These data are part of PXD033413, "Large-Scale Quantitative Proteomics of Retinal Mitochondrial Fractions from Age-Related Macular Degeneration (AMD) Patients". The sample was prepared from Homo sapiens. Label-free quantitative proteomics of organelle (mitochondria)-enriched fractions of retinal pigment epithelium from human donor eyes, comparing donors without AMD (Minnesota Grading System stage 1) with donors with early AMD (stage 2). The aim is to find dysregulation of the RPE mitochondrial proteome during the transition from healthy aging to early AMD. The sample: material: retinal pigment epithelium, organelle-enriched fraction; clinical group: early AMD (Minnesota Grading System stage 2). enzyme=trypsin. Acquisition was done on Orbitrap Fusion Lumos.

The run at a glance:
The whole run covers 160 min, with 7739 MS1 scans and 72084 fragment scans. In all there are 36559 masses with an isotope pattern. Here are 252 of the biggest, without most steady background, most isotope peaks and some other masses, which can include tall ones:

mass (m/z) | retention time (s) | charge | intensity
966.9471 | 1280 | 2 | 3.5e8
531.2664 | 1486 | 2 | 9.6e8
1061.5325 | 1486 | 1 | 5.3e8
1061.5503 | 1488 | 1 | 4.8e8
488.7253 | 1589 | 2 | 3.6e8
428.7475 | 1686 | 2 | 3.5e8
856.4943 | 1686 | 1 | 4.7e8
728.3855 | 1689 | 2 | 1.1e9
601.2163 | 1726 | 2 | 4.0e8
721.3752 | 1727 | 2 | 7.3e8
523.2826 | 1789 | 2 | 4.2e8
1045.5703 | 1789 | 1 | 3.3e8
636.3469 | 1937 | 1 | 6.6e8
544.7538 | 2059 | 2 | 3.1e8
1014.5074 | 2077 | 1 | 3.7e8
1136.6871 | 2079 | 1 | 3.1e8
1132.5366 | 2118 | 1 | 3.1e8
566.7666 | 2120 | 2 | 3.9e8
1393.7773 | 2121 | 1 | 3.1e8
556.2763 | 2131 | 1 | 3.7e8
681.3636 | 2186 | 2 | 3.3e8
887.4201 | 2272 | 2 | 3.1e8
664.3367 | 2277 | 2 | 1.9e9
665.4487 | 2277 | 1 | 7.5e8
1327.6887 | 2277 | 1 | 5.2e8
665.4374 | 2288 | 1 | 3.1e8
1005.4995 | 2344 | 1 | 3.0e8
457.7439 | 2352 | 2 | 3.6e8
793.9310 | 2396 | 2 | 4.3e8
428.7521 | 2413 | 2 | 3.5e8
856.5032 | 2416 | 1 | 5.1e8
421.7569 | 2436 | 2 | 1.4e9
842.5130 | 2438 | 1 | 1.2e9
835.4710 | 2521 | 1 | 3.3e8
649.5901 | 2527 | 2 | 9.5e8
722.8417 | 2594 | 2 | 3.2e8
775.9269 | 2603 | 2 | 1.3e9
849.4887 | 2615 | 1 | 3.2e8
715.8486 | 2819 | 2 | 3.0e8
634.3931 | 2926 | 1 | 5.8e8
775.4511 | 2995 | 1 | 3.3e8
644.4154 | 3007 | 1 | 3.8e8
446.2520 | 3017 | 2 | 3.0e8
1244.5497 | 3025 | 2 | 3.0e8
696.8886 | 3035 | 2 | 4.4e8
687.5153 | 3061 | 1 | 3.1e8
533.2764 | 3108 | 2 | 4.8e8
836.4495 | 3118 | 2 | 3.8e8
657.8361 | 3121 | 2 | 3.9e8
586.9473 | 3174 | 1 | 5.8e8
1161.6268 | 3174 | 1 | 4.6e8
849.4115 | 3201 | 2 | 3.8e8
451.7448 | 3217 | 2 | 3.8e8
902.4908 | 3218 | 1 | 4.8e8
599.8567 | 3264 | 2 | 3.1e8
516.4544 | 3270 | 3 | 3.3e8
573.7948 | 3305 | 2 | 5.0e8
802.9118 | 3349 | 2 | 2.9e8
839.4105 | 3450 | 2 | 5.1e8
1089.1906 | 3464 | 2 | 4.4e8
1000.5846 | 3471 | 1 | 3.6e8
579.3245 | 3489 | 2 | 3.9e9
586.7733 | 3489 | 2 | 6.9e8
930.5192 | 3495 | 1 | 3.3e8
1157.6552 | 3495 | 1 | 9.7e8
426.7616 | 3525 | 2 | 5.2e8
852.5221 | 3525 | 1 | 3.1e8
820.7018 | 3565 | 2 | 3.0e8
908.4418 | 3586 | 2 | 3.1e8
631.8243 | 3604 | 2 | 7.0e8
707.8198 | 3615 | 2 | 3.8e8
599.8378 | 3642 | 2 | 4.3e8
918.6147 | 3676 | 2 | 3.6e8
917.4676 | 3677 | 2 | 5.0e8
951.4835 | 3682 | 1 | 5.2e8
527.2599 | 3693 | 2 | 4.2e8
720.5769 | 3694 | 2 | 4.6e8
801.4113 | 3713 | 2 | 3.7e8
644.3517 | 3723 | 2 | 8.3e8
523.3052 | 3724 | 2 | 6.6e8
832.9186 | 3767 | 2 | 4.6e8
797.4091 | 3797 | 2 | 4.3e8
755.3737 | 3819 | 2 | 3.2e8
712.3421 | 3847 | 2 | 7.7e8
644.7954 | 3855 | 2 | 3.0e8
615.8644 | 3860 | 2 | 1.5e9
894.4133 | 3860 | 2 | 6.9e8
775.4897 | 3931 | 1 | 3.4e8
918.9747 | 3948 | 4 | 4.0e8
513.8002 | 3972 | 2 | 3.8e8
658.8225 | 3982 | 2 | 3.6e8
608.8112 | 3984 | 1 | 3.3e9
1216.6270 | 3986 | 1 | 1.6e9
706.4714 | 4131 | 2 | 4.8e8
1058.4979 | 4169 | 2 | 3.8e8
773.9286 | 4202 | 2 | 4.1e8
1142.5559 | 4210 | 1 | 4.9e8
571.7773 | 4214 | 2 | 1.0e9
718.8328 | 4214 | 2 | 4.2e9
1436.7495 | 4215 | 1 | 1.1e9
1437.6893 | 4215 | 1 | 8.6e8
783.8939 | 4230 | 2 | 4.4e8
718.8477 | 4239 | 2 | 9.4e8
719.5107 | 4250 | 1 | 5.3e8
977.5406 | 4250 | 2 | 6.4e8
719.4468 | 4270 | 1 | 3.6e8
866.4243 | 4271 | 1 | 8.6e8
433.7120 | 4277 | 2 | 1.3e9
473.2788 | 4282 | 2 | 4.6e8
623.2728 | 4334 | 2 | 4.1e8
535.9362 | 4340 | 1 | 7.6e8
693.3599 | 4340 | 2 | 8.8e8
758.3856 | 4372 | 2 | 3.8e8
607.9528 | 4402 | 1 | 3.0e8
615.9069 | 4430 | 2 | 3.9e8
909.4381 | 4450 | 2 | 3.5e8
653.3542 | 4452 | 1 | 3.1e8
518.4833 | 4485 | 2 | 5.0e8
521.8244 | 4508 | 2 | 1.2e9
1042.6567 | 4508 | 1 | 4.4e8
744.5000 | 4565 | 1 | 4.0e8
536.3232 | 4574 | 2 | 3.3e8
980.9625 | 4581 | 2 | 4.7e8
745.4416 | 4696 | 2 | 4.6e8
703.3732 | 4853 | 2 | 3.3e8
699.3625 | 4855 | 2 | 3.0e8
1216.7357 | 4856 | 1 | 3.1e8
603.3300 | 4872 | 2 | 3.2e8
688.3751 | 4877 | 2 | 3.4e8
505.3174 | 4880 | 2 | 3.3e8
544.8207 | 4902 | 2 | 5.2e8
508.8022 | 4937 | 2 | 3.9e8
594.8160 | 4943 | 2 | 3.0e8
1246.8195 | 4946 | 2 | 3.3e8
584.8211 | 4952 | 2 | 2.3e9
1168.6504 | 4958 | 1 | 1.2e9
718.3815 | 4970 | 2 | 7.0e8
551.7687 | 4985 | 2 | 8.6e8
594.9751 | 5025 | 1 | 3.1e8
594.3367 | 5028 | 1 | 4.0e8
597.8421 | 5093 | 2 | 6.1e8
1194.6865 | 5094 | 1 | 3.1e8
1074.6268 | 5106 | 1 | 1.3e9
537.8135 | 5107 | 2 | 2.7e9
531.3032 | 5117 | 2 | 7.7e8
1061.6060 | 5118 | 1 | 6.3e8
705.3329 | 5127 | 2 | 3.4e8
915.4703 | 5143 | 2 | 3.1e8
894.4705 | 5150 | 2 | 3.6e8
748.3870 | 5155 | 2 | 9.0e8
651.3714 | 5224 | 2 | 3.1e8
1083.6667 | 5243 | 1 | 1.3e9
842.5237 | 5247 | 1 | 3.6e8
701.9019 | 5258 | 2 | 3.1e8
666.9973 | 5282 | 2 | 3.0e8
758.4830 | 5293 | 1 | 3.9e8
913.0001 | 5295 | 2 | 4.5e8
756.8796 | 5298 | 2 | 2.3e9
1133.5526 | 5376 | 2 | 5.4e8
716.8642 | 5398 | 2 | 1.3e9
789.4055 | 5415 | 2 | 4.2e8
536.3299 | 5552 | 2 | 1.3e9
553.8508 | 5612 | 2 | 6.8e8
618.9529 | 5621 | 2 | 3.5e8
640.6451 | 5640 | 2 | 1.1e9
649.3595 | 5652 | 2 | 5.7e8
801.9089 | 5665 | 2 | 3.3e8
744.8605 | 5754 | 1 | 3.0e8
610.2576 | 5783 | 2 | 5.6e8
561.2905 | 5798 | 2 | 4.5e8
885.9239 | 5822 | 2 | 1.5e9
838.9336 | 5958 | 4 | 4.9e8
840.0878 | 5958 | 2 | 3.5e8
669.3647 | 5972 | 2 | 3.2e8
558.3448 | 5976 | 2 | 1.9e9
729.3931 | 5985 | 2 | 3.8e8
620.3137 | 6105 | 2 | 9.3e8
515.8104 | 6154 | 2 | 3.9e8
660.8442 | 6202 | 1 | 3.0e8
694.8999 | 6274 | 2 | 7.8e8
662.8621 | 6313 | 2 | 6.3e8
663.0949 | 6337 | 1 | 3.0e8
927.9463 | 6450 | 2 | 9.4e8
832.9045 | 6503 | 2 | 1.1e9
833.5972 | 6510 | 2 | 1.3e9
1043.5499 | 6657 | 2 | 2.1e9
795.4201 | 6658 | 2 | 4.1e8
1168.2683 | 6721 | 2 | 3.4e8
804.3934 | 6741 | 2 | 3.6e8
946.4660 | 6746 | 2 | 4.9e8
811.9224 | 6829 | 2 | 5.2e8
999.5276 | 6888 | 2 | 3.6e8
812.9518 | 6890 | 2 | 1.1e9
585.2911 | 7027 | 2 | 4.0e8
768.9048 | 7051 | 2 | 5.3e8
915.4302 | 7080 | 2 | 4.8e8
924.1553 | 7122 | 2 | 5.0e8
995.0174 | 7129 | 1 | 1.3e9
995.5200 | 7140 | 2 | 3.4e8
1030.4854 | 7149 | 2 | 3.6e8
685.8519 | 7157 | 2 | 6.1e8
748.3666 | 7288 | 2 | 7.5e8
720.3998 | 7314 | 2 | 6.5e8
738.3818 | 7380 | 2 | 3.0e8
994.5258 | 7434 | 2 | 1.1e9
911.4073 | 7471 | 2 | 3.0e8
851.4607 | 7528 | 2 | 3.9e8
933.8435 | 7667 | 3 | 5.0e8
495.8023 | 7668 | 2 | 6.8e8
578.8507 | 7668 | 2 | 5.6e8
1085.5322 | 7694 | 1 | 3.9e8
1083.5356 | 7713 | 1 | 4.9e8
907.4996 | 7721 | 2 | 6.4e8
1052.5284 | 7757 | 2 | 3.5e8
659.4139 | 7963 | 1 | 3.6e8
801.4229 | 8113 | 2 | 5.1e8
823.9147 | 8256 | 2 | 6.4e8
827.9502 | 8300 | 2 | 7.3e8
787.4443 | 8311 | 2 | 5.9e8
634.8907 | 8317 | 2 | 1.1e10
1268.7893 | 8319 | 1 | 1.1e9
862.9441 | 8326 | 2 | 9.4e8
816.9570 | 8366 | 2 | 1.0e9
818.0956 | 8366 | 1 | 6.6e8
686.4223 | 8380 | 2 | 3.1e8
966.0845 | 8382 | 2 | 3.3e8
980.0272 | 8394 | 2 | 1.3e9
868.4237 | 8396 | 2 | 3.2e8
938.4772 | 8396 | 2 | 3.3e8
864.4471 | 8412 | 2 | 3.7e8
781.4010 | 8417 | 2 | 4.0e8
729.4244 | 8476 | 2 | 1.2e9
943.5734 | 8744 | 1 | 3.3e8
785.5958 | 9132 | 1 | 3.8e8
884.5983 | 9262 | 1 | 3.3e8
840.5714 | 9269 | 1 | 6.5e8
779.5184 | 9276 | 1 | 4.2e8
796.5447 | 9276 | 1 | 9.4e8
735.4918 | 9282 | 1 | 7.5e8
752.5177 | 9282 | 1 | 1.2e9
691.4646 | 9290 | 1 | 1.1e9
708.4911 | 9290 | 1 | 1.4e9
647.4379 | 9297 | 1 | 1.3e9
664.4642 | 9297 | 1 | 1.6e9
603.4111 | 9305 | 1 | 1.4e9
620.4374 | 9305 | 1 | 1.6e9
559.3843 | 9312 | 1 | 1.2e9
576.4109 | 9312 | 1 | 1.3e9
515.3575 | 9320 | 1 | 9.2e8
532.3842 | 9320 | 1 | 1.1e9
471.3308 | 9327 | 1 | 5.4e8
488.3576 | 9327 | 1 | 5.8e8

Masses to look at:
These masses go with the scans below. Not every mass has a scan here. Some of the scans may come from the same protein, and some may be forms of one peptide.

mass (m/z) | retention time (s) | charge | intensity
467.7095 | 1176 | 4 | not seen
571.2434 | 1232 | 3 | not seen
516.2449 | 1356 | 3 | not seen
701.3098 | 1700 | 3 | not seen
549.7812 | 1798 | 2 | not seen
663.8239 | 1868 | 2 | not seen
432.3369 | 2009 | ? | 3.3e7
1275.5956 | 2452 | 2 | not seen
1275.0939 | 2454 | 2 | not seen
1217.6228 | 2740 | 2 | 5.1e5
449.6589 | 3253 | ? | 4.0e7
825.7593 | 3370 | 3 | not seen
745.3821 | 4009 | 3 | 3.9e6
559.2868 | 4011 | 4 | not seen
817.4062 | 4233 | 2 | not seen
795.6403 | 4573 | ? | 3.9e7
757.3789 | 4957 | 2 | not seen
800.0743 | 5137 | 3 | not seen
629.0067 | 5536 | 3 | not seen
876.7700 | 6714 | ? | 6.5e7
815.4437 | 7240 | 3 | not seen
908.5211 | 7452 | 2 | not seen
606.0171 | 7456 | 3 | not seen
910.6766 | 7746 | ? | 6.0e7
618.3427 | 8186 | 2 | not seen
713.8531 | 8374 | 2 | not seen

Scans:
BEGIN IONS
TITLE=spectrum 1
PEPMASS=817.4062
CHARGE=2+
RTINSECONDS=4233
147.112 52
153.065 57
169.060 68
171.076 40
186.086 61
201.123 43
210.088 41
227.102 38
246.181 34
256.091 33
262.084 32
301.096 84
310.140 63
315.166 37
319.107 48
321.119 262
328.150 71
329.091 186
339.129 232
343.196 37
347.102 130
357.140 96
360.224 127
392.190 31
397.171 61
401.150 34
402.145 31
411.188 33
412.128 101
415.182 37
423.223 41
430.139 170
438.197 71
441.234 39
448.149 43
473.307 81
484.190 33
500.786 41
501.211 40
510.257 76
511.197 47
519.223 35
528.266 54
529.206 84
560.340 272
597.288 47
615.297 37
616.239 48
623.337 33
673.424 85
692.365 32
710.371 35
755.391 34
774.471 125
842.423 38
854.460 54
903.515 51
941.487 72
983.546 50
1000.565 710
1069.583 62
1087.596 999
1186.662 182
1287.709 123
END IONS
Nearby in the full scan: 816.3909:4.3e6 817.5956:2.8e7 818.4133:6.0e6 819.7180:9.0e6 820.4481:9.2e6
Labelled peaks:
147.112 → y1
246.181 → y2
360.224 → y3
473.307 → y4
560.340 → y5
673.424 → y6
774.471 → y7
903.515 → y8
1000.565 → y9
500.786 → y9++
1087.596 → y10
1186.662 → y11
1287.709 → y12
347.102 → b3
448.149 → b4
343.196 → y3-NH3
983.546 → y9-NH3
1069.583 → y10-H2O
169.060 → b2-H2O
329.091 → b3-H2O
430.139 → b4-H2O
529.206 → b5-H2O
616.239 → b6-H2O
319.107 → a3
201.123 → internal TV
227.102 → internal PE
262.084 → internal C(cam)T
310.140 → internal PET-H2O
315.166 → internal SLN
328.150 → internal PET
415.182 → internal SPET
441.234 → internal PETI
528.266 → internal PETIS
Interpretation: EGC(cam)TVSPETISLNVK
ID confidence: 99%
From: Dynamin-like GTPase OPA1, mitochondrial (OPA1, O60313)

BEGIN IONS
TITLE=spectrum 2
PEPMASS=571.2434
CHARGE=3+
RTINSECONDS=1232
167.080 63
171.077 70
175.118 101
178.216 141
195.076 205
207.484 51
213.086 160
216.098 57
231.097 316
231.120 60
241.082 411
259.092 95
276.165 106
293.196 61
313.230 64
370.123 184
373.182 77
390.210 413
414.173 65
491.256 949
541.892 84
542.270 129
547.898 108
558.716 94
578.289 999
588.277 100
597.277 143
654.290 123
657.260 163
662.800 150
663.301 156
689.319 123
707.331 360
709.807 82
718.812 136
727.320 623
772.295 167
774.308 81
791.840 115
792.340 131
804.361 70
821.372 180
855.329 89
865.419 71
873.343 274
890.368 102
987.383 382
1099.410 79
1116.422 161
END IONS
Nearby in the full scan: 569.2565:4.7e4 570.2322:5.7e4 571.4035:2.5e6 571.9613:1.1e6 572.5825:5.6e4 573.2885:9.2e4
Labelled peaks:
175.118 → y1
276.165 → y2
390.210 → y3
491.256 → y4
578.289 → y5
707.331 → y6
821.372 → y7
597.277 → y10++
662.800 → y11++
727.320 → y12++
791.840 → y13++
259.092 → b2
373.182 → y3-NH3
689.319 → y6-H2O
588.277 → y10-H2O++
654.290 → y11-NH3++
718.812 → y12-NH3++
241.082 → b2-H2O
370.123 → b3-H2O
657.260 → b5-H2O
772.295 → b6-H2O
873.343 → b7-H2O
987.383 → b8-H2O
1116.422 → b9-H2O
558.716 → b9-H2O++
231.097 → a2
216.098 → internal TN
663.301 → y11++ isotope
792.340 → y13++ isotope
Interpretation: EEEMRDTNESTNTR
ID confidence: 99%
From: Transmembrane emp24 domain-containing protein 10 (TMED10, P49755)

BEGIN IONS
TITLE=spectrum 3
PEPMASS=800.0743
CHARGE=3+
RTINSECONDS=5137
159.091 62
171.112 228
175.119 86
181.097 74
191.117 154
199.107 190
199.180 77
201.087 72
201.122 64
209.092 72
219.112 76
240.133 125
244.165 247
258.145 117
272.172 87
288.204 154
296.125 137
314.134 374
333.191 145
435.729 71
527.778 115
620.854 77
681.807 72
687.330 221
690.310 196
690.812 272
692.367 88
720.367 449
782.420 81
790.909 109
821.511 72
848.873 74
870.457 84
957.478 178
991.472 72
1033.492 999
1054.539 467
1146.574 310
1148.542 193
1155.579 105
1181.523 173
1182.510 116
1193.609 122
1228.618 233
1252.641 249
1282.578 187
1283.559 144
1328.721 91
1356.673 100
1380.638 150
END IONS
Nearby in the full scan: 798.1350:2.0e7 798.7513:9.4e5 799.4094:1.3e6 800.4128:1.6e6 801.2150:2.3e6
Labelled peaks: none made
Interpretation: unidentified

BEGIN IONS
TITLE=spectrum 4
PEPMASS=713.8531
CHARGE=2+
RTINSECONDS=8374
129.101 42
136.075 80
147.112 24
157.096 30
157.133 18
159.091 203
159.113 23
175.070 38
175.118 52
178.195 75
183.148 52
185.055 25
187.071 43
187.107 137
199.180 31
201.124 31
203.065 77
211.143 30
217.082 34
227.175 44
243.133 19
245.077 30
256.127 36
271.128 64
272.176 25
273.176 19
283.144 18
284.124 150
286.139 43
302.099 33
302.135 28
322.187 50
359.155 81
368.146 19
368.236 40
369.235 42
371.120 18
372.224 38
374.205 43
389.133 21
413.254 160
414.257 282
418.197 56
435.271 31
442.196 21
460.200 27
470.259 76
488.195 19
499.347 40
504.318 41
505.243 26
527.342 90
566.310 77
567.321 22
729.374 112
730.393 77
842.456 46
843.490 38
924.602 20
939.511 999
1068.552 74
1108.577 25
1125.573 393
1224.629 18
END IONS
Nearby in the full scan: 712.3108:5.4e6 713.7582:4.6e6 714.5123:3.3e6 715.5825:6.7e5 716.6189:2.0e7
Labelled peaks:
175.118 → y1
322.187 → y2
435.271 → y3
566.310 → y4
729.374 → y5
842.456 → y6
939.511 → y7
470.259 → y7++
1068.552 → y8
1125.573 → y9
203.065 → b2
302.135 → b3
359.155 → b4
488.195 → b5
185.055 → b2-H2O
284.124 → b3-H2O
175.070 → a2
460.200 → a5
129.101 → internal VG-CO
157.096 → internal VG
159.113 → internal SV-CO
183.148 → internal PL-CO
187.071 → internal GE
187.107 → internal SV
211.143 → internal PL
286.139 → internal VGE
374.205 → internal PLY
505.243 → internal PLYM
136.075 → immonium Y
Interpretation: DSVGEPLYMLFR
ID confidence: 99%
From: Plexin-B1 (PLXNB1, O43157)

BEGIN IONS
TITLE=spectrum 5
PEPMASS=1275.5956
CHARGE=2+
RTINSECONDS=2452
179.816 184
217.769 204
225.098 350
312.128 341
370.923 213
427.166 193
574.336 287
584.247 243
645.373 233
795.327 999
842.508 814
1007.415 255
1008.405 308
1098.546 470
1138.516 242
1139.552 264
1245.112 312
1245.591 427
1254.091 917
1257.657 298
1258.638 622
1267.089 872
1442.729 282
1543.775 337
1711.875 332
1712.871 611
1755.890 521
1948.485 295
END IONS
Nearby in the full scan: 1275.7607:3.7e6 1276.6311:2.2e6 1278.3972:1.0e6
Labelled peaks:
1257.657 → y12
225.098 → b2
312.128 → b3
795.327 → b8
1007.415 → b10
Interpretation: SHSPSSPDPDTPSPVGDSRALQ(deam)ASR via the M+1 peak
ID confidence: 45%
Close rivals: SHSPSSPDPDTPSPVGDSRALQASR via the M+2 peak (prob. 10%); something else (prob. 45%)
Deamidation and a 13C precursor both add about 1 Da.
From: Stromal interaction molecule 1 (STIM1, Q13586), if the peptide is right

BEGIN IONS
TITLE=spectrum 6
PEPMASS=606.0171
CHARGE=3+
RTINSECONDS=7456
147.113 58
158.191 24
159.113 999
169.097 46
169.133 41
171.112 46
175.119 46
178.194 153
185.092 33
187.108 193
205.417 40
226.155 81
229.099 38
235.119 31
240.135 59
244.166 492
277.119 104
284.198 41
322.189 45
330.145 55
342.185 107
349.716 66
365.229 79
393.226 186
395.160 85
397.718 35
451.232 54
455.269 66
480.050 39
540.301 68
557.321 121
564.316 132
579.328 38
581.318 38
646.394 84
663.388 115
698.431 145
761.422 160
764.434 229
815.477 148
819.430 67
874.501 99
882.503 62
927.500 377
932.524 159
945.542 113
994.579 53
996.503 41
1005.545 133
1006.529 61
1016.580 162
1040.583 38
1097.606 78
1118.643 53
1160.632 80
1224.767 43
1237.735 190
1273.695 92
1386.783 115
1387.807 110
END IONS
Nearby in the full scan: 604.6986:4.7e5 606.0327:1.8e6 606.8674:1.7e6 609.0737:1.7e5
Labelled peaks:
147.113 → y1
244.166 → y2
698.431 → y6
349.716 → y6++
1237.735 → y11
815.477 → y15++
187.108 → b2
579.328 → b6
1005.545 → b10
226.155 → y2-H2O
169.097 → b2-H2O
240.135 → b3-H2O
159.113 → a2
322.189 → internal AIH
342.185 → internal IPM
393.226 → internal AAIH
455.269 → internal IPML
Interpretation: SVAAIHPSLEIPMLIPK
ID confidence: 90%
From: Phosphoribosyl pyrophosphate synthase-associated protein 2 (PRPSAP2, O60256)

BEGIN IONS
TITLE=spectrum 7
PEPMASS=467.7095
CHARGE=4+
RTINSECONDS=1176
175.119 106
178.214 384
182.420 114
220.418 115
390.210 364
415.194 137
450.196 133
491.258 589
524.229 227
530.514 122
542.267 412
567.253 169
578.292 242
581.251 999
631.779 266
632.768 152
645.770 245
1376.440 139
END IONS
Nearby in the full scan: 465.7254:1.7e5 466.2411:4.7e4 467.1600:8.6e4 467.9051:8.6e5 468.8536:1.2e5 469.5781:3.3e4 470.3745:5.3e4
Relative to scan 2, this peptide measures about 156.10 Da heavier. Recurring here: that scan's y1, y3, y4 and y5. Shifted by that mass: scan 2's b2 to 415.194 (b3 here).
Labelled peaks:
175.119 → y1
390.210 → y3
491.258 → y4
578.292 → y5
415.194 → b3
524.229 → b8++
581.251 → b9++
645.770 → b10++
Interpretation: REEEMRDTNESTNTR
ID confidence: 99%
From: Transmembrane emp24 domain-containing protein 10 (TMED10, P49755)

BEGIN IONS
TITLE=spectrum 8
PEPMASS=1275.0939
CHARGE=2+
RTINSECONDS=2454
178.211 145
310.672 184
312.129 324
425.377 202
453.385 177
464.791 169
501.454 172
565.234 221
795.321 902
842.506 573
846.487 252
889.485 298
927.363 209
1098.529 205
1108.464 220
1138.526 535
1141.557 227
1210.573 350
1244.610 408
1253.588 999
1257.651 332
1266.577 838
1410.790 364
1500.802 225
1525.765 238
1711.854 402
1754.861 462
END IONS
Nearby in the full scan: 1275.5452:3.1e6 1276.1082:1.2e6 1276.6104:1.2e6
Labelled peaks:
889.485 → y8
1257.651 → y12
1754.861 → y17
312.129 → b3
795.321 → b8
1525.765 → y15-NH3
565.234 → b6-H2O
1266.577 → parent-NH3++
Interpretation: SHSPSSPDPDTPSPVGDSR(cit)ALQASR
ID confidence: 55%
Close rivals: something else (prob. 45%)
From: Stromal interaction molecule 1 (STIM1, Q13586), if the peptide is right

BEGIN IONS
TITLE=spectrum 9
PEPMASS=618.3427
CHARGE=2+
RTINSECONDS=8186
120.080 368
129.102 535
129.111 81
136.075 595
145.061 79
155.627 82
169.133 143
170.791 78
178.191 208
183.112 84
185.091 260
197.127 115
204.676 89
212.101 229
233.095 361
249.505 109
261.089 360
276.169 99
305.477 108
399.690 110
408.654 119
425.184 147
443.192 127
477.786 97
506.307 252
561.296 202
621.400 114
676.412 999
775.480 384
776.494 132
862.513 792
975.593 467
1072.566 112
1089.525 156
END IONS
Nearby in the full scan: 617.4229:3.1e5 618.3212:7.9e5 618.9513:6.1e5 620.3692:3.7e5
Labelled peaks:
506.307 → y4
676.412 → y6
775.480 → y7
862.513 → y8
975.593 → y9
261.089 → b2
443.192 → b4-H2O
233.095 → a2
120.080 → immonium F
Interpretation: EMLSVGLGFLR(me)
ID confidence: 85%
Close rivals: something else (prob. 15%)
From: Protein LYRIC (MTDH, Q86UE4)

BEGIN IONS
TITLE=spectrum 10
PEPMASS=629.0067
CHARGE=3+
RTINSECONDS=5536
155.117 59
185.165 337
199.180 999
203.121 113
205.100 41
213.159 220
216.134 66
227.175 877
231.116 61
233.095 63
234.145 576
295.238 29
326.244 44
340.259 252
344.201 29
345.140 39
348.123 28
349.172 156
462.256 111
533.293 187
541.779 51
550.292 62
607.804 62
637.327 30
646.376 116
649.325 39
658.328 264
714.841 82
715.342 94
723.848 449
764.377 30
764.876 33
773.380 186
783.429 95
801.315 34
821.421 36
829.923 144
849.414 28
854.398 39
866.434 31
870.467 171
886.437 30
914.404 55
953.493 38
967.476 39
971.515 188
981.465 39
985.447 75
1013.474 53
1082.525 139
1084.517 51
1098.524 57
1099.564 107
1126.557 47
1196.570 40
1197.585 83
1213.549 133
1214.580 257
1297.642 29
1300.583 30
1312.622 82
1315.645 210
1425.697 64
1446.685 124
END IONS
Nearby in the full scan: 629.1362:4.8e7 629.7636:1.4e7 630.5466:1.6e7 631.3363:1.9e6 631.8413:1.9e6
Labelled peaks:
234.145 → y2
349.172 → y3
462.256 → y4
533.293 → y5
646.376 → y6
783.429 → y7
870.467 → y8
971.515 → y9
1099.564 → y10
550.292 → y10++
607.804 → y11++
1315.645 → y12
658.328 → y12++
1446.685 → y13
723.848 → y13++
773.380 → y14++
829.923 → y15++
227.175 → b2
340.259 → b3
216.134 → y2-H2O
541.779 → y10-NH3++
1297.642 → y12-H2O
649.325 → y12-H2O++
714.841 → y13-H2O++
764.377 → y14-H2O++
199.180 → a2
185.165 → internal LV-CO
203.121 → internal VM-CO
205.100 → internal MT-CO
213.159 → internal LV
231.116 → internal VM
233.095 → internal MT
326.244 → internal LLV
344.201 → internal LVM
345.140 → internal TDQ
348.123 → internal MTD
715.342 → y13-H2O++ isotope
764.876 → y14-H2O++ isotope
Interpretation: LLLVMTDQTSHLALDSK
ID confidence: 99%
From: Integrin beta-8 (ITGB8, P26012)

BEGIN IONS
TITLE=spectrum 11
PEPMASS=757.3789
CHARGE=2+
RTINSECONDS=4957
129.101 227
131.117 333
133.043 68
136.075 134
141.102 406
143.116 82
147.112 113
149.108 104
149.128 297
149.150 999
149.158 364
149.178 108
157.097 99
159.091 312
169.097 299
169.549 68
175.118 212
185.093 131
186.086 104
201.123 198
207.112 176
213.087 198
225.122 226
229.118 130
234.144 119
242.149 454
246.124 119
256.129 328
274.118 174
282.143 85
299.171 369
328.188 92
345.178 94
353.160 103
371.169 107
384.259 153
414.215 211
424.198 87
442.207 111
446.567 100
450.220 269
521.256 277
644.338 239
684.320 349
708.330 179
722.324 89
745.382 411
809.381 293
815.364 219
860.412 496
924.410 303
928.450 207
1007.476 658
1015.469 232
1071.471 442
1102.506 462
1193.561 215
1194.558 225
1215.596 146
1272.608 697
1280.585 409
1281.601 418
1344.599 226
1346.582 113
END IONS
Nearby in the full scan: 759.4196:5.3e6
Labelled peaks:
147.112 → y1
234.144 → y2
450.220 → y4
521.256 → y5
684.320 → y6
815.364 → y7
928.450 → y8
1015.469 → y9
1102.506 → y10
1215.596 → y11
1272.608 → y12
242.149 → b2
299.171 → b3
129.101 → y1-H2O
345.178 → y3-H2O
225.122 → b2-NH3
282.143 → b3-NH3
136.075 → immonium Y
Interpretation: LQGLSSLMYASESK
ID confidence: 99%
From: Tetratricopeptide repeat protein 39C (TTC39C, Q8N584)

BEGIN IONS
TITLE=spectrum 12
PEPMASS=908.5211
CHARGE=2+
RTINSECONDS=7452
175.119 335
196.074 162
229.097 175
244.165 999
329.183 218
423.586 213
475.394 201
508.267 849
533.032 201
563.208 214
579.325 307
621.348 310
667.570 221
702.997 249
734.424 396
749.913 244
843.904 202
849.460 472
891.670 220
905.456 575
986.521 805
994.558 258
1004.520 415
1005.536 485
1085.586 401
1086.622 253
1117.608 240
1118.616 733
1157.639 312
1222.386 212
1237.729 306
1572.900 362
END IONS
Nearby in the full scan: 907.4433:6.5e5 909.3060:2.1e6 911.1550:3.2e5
The same neutral mass as scan 6, at another charge and at about the same time. Shared peaks include scan 6's b6, b10, y2 and y11.
Labelled peaks:
244.165 → y2
1237.729 → y11
329.183 → b4
579.325 → b6
1005.536 → b10
1118.616 → b11
1572.900 → b15
Interpretation: SVAAIHPSLEIPMLIPK
ID confidence: 90%
From: Phosphoribosyl pyrophosphate synthase-associated protein 2 (PRPSAP2, O60256)

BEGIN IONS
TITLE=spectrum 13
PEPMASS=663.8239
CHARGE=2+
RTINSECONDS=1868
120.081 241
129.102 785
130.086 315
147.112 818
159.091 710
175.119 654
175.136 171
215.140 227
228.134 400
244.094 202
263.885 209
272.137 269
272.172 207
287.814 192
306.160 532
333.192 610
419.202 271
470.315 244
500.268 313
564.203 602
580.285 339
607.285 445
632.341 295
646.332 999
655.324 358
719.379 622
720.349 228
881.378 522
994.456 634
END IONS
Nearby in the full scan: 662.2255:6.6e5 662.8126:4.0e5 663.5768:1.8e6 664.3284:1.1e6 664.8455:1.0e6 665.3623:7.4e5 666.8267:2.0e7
Labelled peaks:
147.112 → y1
333.192 → y2
632.341 → y5
719.379 → y6
607.285 → y10++
228.134 → b2
881.378 → b8
994.456 → b9
129.102 → y1-H2O
130.086 → y1-NH3
655.324 → parent-NH3++
244.094 → internal NE
159.091 → immonium W
Interpretation: LNENHSGELWK
ID confidence: 99%
From: Scaffold protein ILK (ILK, Q13418)

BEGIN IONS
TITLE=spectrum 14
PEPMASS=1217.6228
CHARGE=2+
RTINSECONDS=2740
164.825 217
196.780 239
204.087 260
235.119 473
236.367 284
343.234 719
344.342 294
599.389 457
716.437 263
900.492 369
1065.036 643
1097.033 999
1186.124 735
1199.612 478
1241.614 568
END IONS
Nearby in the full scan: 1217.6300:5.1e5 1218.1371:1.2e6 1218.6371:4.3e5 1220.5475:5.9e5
Labelled peaks:
343.234 → y3
599.389 → y5
900.492 → y7
1241.614 → y10
1097.033 → y18++
1065.036 → y18-CH4SO++
235.119 → internal PH
Interpretation: IKPHLM(ox)SQELPEDWDKQPVK
ID confidence: 90%
From: Protein disulfide-isomerase (P4HB, P07237)

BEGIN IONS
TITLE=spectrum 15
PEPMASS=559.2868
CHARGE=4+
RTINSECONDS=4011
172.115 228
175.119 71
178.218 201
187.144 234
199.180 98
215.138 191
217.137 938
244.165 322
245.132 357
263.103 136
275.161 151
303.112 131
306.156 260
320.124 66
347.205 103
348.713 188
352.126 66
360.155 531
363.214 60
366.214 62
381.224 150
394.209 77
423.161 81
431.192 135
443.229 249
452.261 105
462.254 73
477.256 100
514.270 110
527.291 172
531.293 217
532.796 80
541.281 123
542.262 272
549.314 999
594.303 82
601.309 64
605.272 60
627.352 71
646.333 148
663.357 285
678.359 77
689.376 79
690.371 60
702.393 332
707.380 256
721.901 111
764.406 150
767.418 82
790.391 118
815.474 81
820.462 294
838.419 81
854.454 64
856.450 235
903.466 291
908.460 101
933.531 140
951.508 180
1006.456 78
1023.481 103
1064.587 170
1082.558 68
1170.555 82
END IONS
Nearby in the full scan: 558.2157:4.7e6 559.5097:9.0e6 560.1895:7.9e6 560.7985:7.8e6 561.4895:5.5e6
Labelled peaks:
244.165 → y2
381.224 → y3
452.261 → y4
549.314 → y5
275.161 → y5++
663.357 → y6
764.406 → y7
908.460 → y9
1023.481 → y10
1170.555 → y11
245.132 → b2
838.419 → b7
951.508 → b8
1064.587 → b9
532.796 → b9++
363.214 → y3-H2O
646.333 → y6-NH3
1006.456 → y10-NH3
217.137 → a2
306.156 → internal PAH
320.124 → internal FDG
Interpretation: MLINQHTLIFDGSTNPAHPK
ID confidence: 99%
From: [Pyruvate dehydrogenase (acetyl-transferring)] kinase isozyme 2, mitochondrial (PDK2, Q15119)

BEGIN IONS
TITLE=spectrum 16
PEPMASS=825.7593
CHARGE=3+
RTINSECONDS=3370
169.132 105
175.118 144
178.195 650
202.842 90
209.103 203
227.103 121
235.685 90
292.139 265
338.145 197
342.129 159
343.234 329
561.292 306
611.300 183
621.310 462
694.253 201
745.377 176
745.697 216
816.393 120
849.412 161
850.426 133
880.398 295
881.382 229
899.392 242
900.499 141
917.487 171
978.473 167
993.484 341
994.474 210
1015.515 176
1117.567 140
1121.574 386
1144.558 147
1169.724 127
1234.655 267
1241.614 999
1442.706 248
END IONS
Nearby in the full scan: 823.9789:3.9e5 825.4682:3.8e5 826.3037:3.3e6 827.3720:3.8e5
Labelled peaks:
343.234 → y3
900.499 → y7
1015.515 → y8
1144.558 → y9
1241.614 → y10
621.310 → y10++
1121.574 → b9
561.292 → b9++
1234.655 → b10
994.474 → b16-NH3++
227.103 → internal PE
292.139 → internal PH(cam)
342.129 → internal PED
Interpretation: IKPH(cam)LMSQELPEDWDKQPVK
ID confidence: 20%
Close rivals: IK(cam)PHLMSQELPEDWDKQPVK (prob. 10%); something else (prob. 70%)
The site of the modification is ambiguous.
From: Protein disulfide-isomerase (P4HB, P07237), if the peptide is right

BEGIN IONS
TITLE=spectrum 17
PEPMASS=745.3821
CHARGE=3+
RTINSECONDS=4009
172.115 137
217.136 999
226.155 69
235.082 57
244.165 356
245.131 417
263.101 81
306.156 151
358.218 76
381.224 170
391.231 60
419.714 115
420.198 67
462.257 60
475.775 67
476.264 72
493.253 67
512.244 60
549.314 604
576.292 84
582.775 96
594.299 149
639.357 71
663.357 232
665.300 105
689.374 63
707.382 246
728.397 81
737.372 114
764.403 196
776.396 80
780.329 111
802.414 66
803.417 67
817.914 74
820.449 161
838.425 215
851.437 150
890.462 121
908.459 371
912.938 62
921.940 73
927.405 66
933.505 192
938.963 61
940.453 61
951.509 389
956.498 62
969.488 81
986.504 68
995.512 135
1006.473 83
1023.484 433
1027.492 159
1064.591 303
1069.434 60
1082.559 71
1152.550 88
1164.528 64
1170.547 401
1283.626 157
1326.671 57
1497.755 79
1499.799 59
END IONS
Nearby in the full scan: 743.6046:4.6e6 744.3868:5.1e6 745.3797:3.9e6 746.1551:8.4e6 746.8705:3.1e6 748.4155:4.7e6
The same neutral mass as scan 15, in a different charge state and at about the same time. The peaks in common include that scan's y2, y3, y5, y6, y7, y9, y10 and y11.
Labelled peaks:
244.165 → y2
381.224 → y3
549.314 → y5
663.357 → y6
764.403 → y7
851.437 → y8
908.459 → y9
1023.484 → y10
512.244 → y10++
1170.547 → y11
1283.626 → y12
1497.755 → y14
817.914 → y15++
938.963 → y17++
995.512 → y18++
245.131 → b2
358.218 → b3
737.372 → b6
838.425 → b7
419.714 → b7++
951.509 → b8
476.264 → b8++
1064.591 → b9
1326.671 → b11
226.155 → y2-H2O
890.462 → y9-H2O
1006.473 → y10-NH3
1152.550 → y11-H2O
986.504 → y18-H2O++
933.505 → b8-H2O
217.136 → a2
263.101 → internal FD
306.156 → internal PAH
420.198 → internal NPAH
493.253 → internal INQH
Interpretation: MLINQHTLIFDGSTNPAHPK
ID confidence: 99%
From: [Pyruvate dehydrogenase (acetyl-transferring)] kinase isozyme 2, mitochondrial (PDK2, Q15119)

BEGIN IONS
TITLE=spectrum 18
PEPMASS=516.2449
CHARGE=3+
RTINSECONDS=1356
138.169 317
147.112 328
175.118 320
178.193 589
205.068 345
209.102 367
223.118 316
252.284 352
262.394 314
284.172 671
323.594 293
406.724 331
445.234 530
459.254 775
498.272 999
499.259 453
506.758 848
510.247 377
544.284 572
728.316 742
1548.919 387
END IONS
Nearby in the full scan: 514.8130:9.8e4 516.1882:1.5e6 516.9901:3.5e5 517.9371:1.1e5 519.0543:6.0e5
Labelled peaks:
147.112 → y1
284.172 → y2
498.272 → y4
728.316 → y6
445.234 → b4
223.118 → b4++
510.247 → parent-H2O+++
Interpretation: HVAHSSSLDDVDHK
ID confidence: 90%
From: Stromal interaction molecule 1 (STIM1, Q13586)

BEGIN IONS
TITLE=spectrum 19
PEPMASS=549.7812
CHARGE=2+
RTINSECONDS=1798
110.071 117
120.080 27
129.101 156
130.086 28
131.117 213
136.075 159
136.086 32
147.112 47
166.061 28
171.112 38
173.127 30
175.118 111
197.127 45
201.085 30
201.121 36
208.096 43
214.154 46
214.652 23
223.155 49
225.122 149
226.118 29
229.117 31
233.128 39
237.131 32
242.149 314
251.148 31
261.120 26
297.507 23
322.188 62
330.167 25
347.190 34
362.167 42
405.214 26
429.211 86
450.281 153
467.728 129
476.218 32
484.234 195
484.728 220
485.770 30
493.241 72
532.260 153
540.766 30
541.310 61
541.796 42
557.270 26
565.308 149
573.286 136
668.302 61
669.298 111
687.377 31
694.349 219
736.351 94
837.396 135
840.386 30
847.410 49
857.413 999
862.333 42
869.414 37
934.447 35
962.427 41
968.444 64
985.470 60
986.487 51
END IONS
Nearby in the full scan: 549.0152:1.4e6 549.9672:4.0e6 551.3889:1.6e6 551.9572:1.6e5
Labelled peaks:
175.118 → y1
322.188 → y2
450.281 → y3
565.308 → y4
694.349 → y5
857.413 → y6
429.211 → y6++
985.470 → y7
493.241 → y7++
242.149 → b2
405.214 → b3
840.386 → y6-NH3
968.444 → y7-NH3
484.234 → y7-H2O++
484.728 → y7-NH3++
225.122 → b2-NH3
214.154 → a2
120.080 → immonium F
136.075 → immonium Y
Interpretation: LQYEDKFR
ID confidence: 99%
From: Nucleotide exchange factor SIL1 (SIL1, Q9H173)

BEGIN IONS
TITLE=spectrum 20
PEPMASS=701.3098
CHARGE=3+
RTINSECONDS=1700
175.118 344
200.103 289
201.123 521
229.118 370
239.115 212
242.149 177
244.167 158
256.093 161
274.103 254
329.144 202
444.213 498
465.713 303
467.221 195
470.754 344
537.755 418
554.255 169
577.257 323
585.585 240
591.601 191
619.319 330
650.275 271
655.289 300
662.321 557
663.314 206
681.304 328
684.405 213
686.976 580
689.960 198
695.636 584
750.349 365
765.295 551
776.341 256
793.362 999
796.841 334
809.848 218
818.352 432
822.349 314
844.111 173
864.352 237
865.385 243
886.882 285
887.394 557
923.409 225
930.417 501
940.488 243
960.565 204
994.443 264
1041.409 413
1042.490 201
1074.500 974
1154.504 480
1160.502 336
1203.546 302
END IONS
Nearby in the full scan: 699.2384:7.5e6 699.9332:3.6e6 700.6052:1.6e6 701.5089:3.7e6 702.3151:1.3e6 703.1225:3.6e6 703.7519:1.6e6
Labelled peaks:
175.118 → y1
662.321 → y5
793.362 → y6
930.417 → y7
465.713 → y7++
818.352 → y14++
886.882 → y15++
229.118 → b2
467.221 → b4
554.255 → b5
655.289 → b12++
776.341 → y6-NH3
1041.409 → b10-H2O
201.123 → a2
695.636 → parent-NH3+++
Interpretation: DLTHSDSESSLHMSDR(cit)QR
ID confidence: 90%
From: Stromal interaction molecule 1 (STIM1, Q13586)

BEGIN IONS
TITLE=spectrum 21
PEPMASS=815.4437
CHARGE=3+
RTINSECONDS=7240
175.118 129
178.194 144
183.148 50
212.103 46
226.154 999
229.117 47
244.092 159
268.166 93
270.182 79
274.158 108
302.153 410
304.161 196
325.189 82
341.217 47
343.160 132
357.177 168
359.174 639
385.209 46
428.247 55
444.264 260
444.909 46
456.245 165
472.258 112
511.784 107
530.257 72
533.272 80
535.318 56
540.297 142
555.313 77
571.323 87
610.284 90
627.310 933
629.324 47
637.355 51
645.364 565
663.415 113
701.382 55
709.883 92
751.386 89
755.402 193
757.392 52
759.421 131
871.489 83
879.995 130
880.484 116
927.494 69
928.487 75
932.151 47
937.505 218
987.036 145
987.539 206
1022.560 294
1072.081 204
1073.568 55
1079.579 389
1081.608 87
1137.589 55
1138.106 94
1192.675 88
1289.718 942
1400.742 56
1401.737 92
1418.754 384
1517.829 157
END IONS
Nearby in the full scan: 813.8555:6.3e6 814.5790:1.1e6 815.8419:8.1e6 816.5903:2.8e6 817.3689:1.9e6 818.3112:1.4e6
Labelled peaks:
175.118 → y1
304.161 → y2
359.174 → y5++
1418.754 → y12
709.883 → y12++
1517.829 → y13
759.421 → y13++
1073.568 → y19++
927.494 → b9
540.297 → y4-NH3
1400.742 → y12-H2O
1401.737 → y12-NH3
701.382 → y12-NH3++
Interpretation: ARAPLPSAYVPPLSLPPC(cam)PRER
ID confidence: 90%
From: Putative Dresden prostate carcinoma protein 2 (HMGN2P46, Q86SG4)

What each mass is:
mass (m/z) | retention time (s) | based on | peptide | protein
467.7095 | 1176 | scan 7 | REEEMRDTNESTNTR | TMED10
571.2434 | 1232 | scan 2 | EEEMRDTNESTNTR | TMED10
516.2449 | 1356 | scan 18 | HVAHSSSLDDVDHK | STIM1
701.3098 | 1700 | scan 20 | DLTHSDSESSLHMSDR(cit)QR | STIM1
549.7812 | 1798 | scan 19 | LQYEDKFR | SIL1
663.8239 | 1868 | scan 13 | LNENHSGELWK | ILK
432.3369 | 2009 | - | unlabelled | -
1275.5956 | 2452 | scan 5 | SHSPSSPDPDTPSPVGDSRALQ(deam)ASR via the M+1 peak (only a guess) | STIM1, if the peptide is right
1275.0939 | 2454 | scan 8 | SHSPSSPDPDTPSPVGDSR(cit)ALQASR (uncertain) | STIM1, if the peptide is right
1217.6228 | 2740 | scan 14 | IKPHLM(ox)SQELPEDWDKQPVK | P4HB
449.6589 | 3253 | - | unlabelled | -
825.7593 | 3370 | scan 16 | IKPH(cam)LMSQELPEDWDKQPVK (only a guess) | P4HB, if the peptide is right
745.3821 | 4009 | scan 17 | MLINQHTLIFDGSTNPAHPK | PDK2
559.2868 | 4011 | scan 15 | MLINQHTLIFDGSTNPAHPK | PDK2
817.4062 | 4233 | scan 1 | EGC(cam)TVSPETISLNVK | OPA1
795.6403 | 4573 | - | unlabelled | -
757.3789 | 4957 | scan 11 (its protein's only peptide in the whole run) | LQGLSSLMYASESK | TTC39C (rests on one peptide)
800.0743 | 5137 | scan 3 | unlabelled | -
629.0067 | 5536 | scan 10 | LLLVMTDQTSHLALDSK | ITGB8
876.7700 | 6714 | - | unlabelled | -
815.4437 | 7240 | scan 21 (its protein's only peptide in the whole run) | ARAPLPSAYVPPLSLPPC(cam)PRER | HMGN2P46 (rests on one peptide)
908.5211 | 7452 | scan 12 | SVAAIHPSLEIPMLIPK | PRPSAP2
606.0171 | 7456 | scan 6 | SVAAIHPSLEIPMLIPK | PRPSAP2
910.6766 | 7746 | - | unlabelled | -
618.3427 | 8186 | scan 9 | EMLSVGLGFLR(me) | MTDH
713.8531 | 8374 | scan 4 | DSVGEPLYMLFR | PLXNB1

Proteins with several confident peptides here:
- Scans 2 and 7: 2 peptides of Transmembrane emp24 domain-containing protein 10 (TMED10, P49755). These scans cover residues 171-185 of its 219 residues.
- Scans 18 and 20: 2 peptides of Stromal interaction molecule 1 (STIM1, Q13586). These scans cover residues 395-408 and 515-532 of its 685 residues. Scans 5 and 8 may belong here too.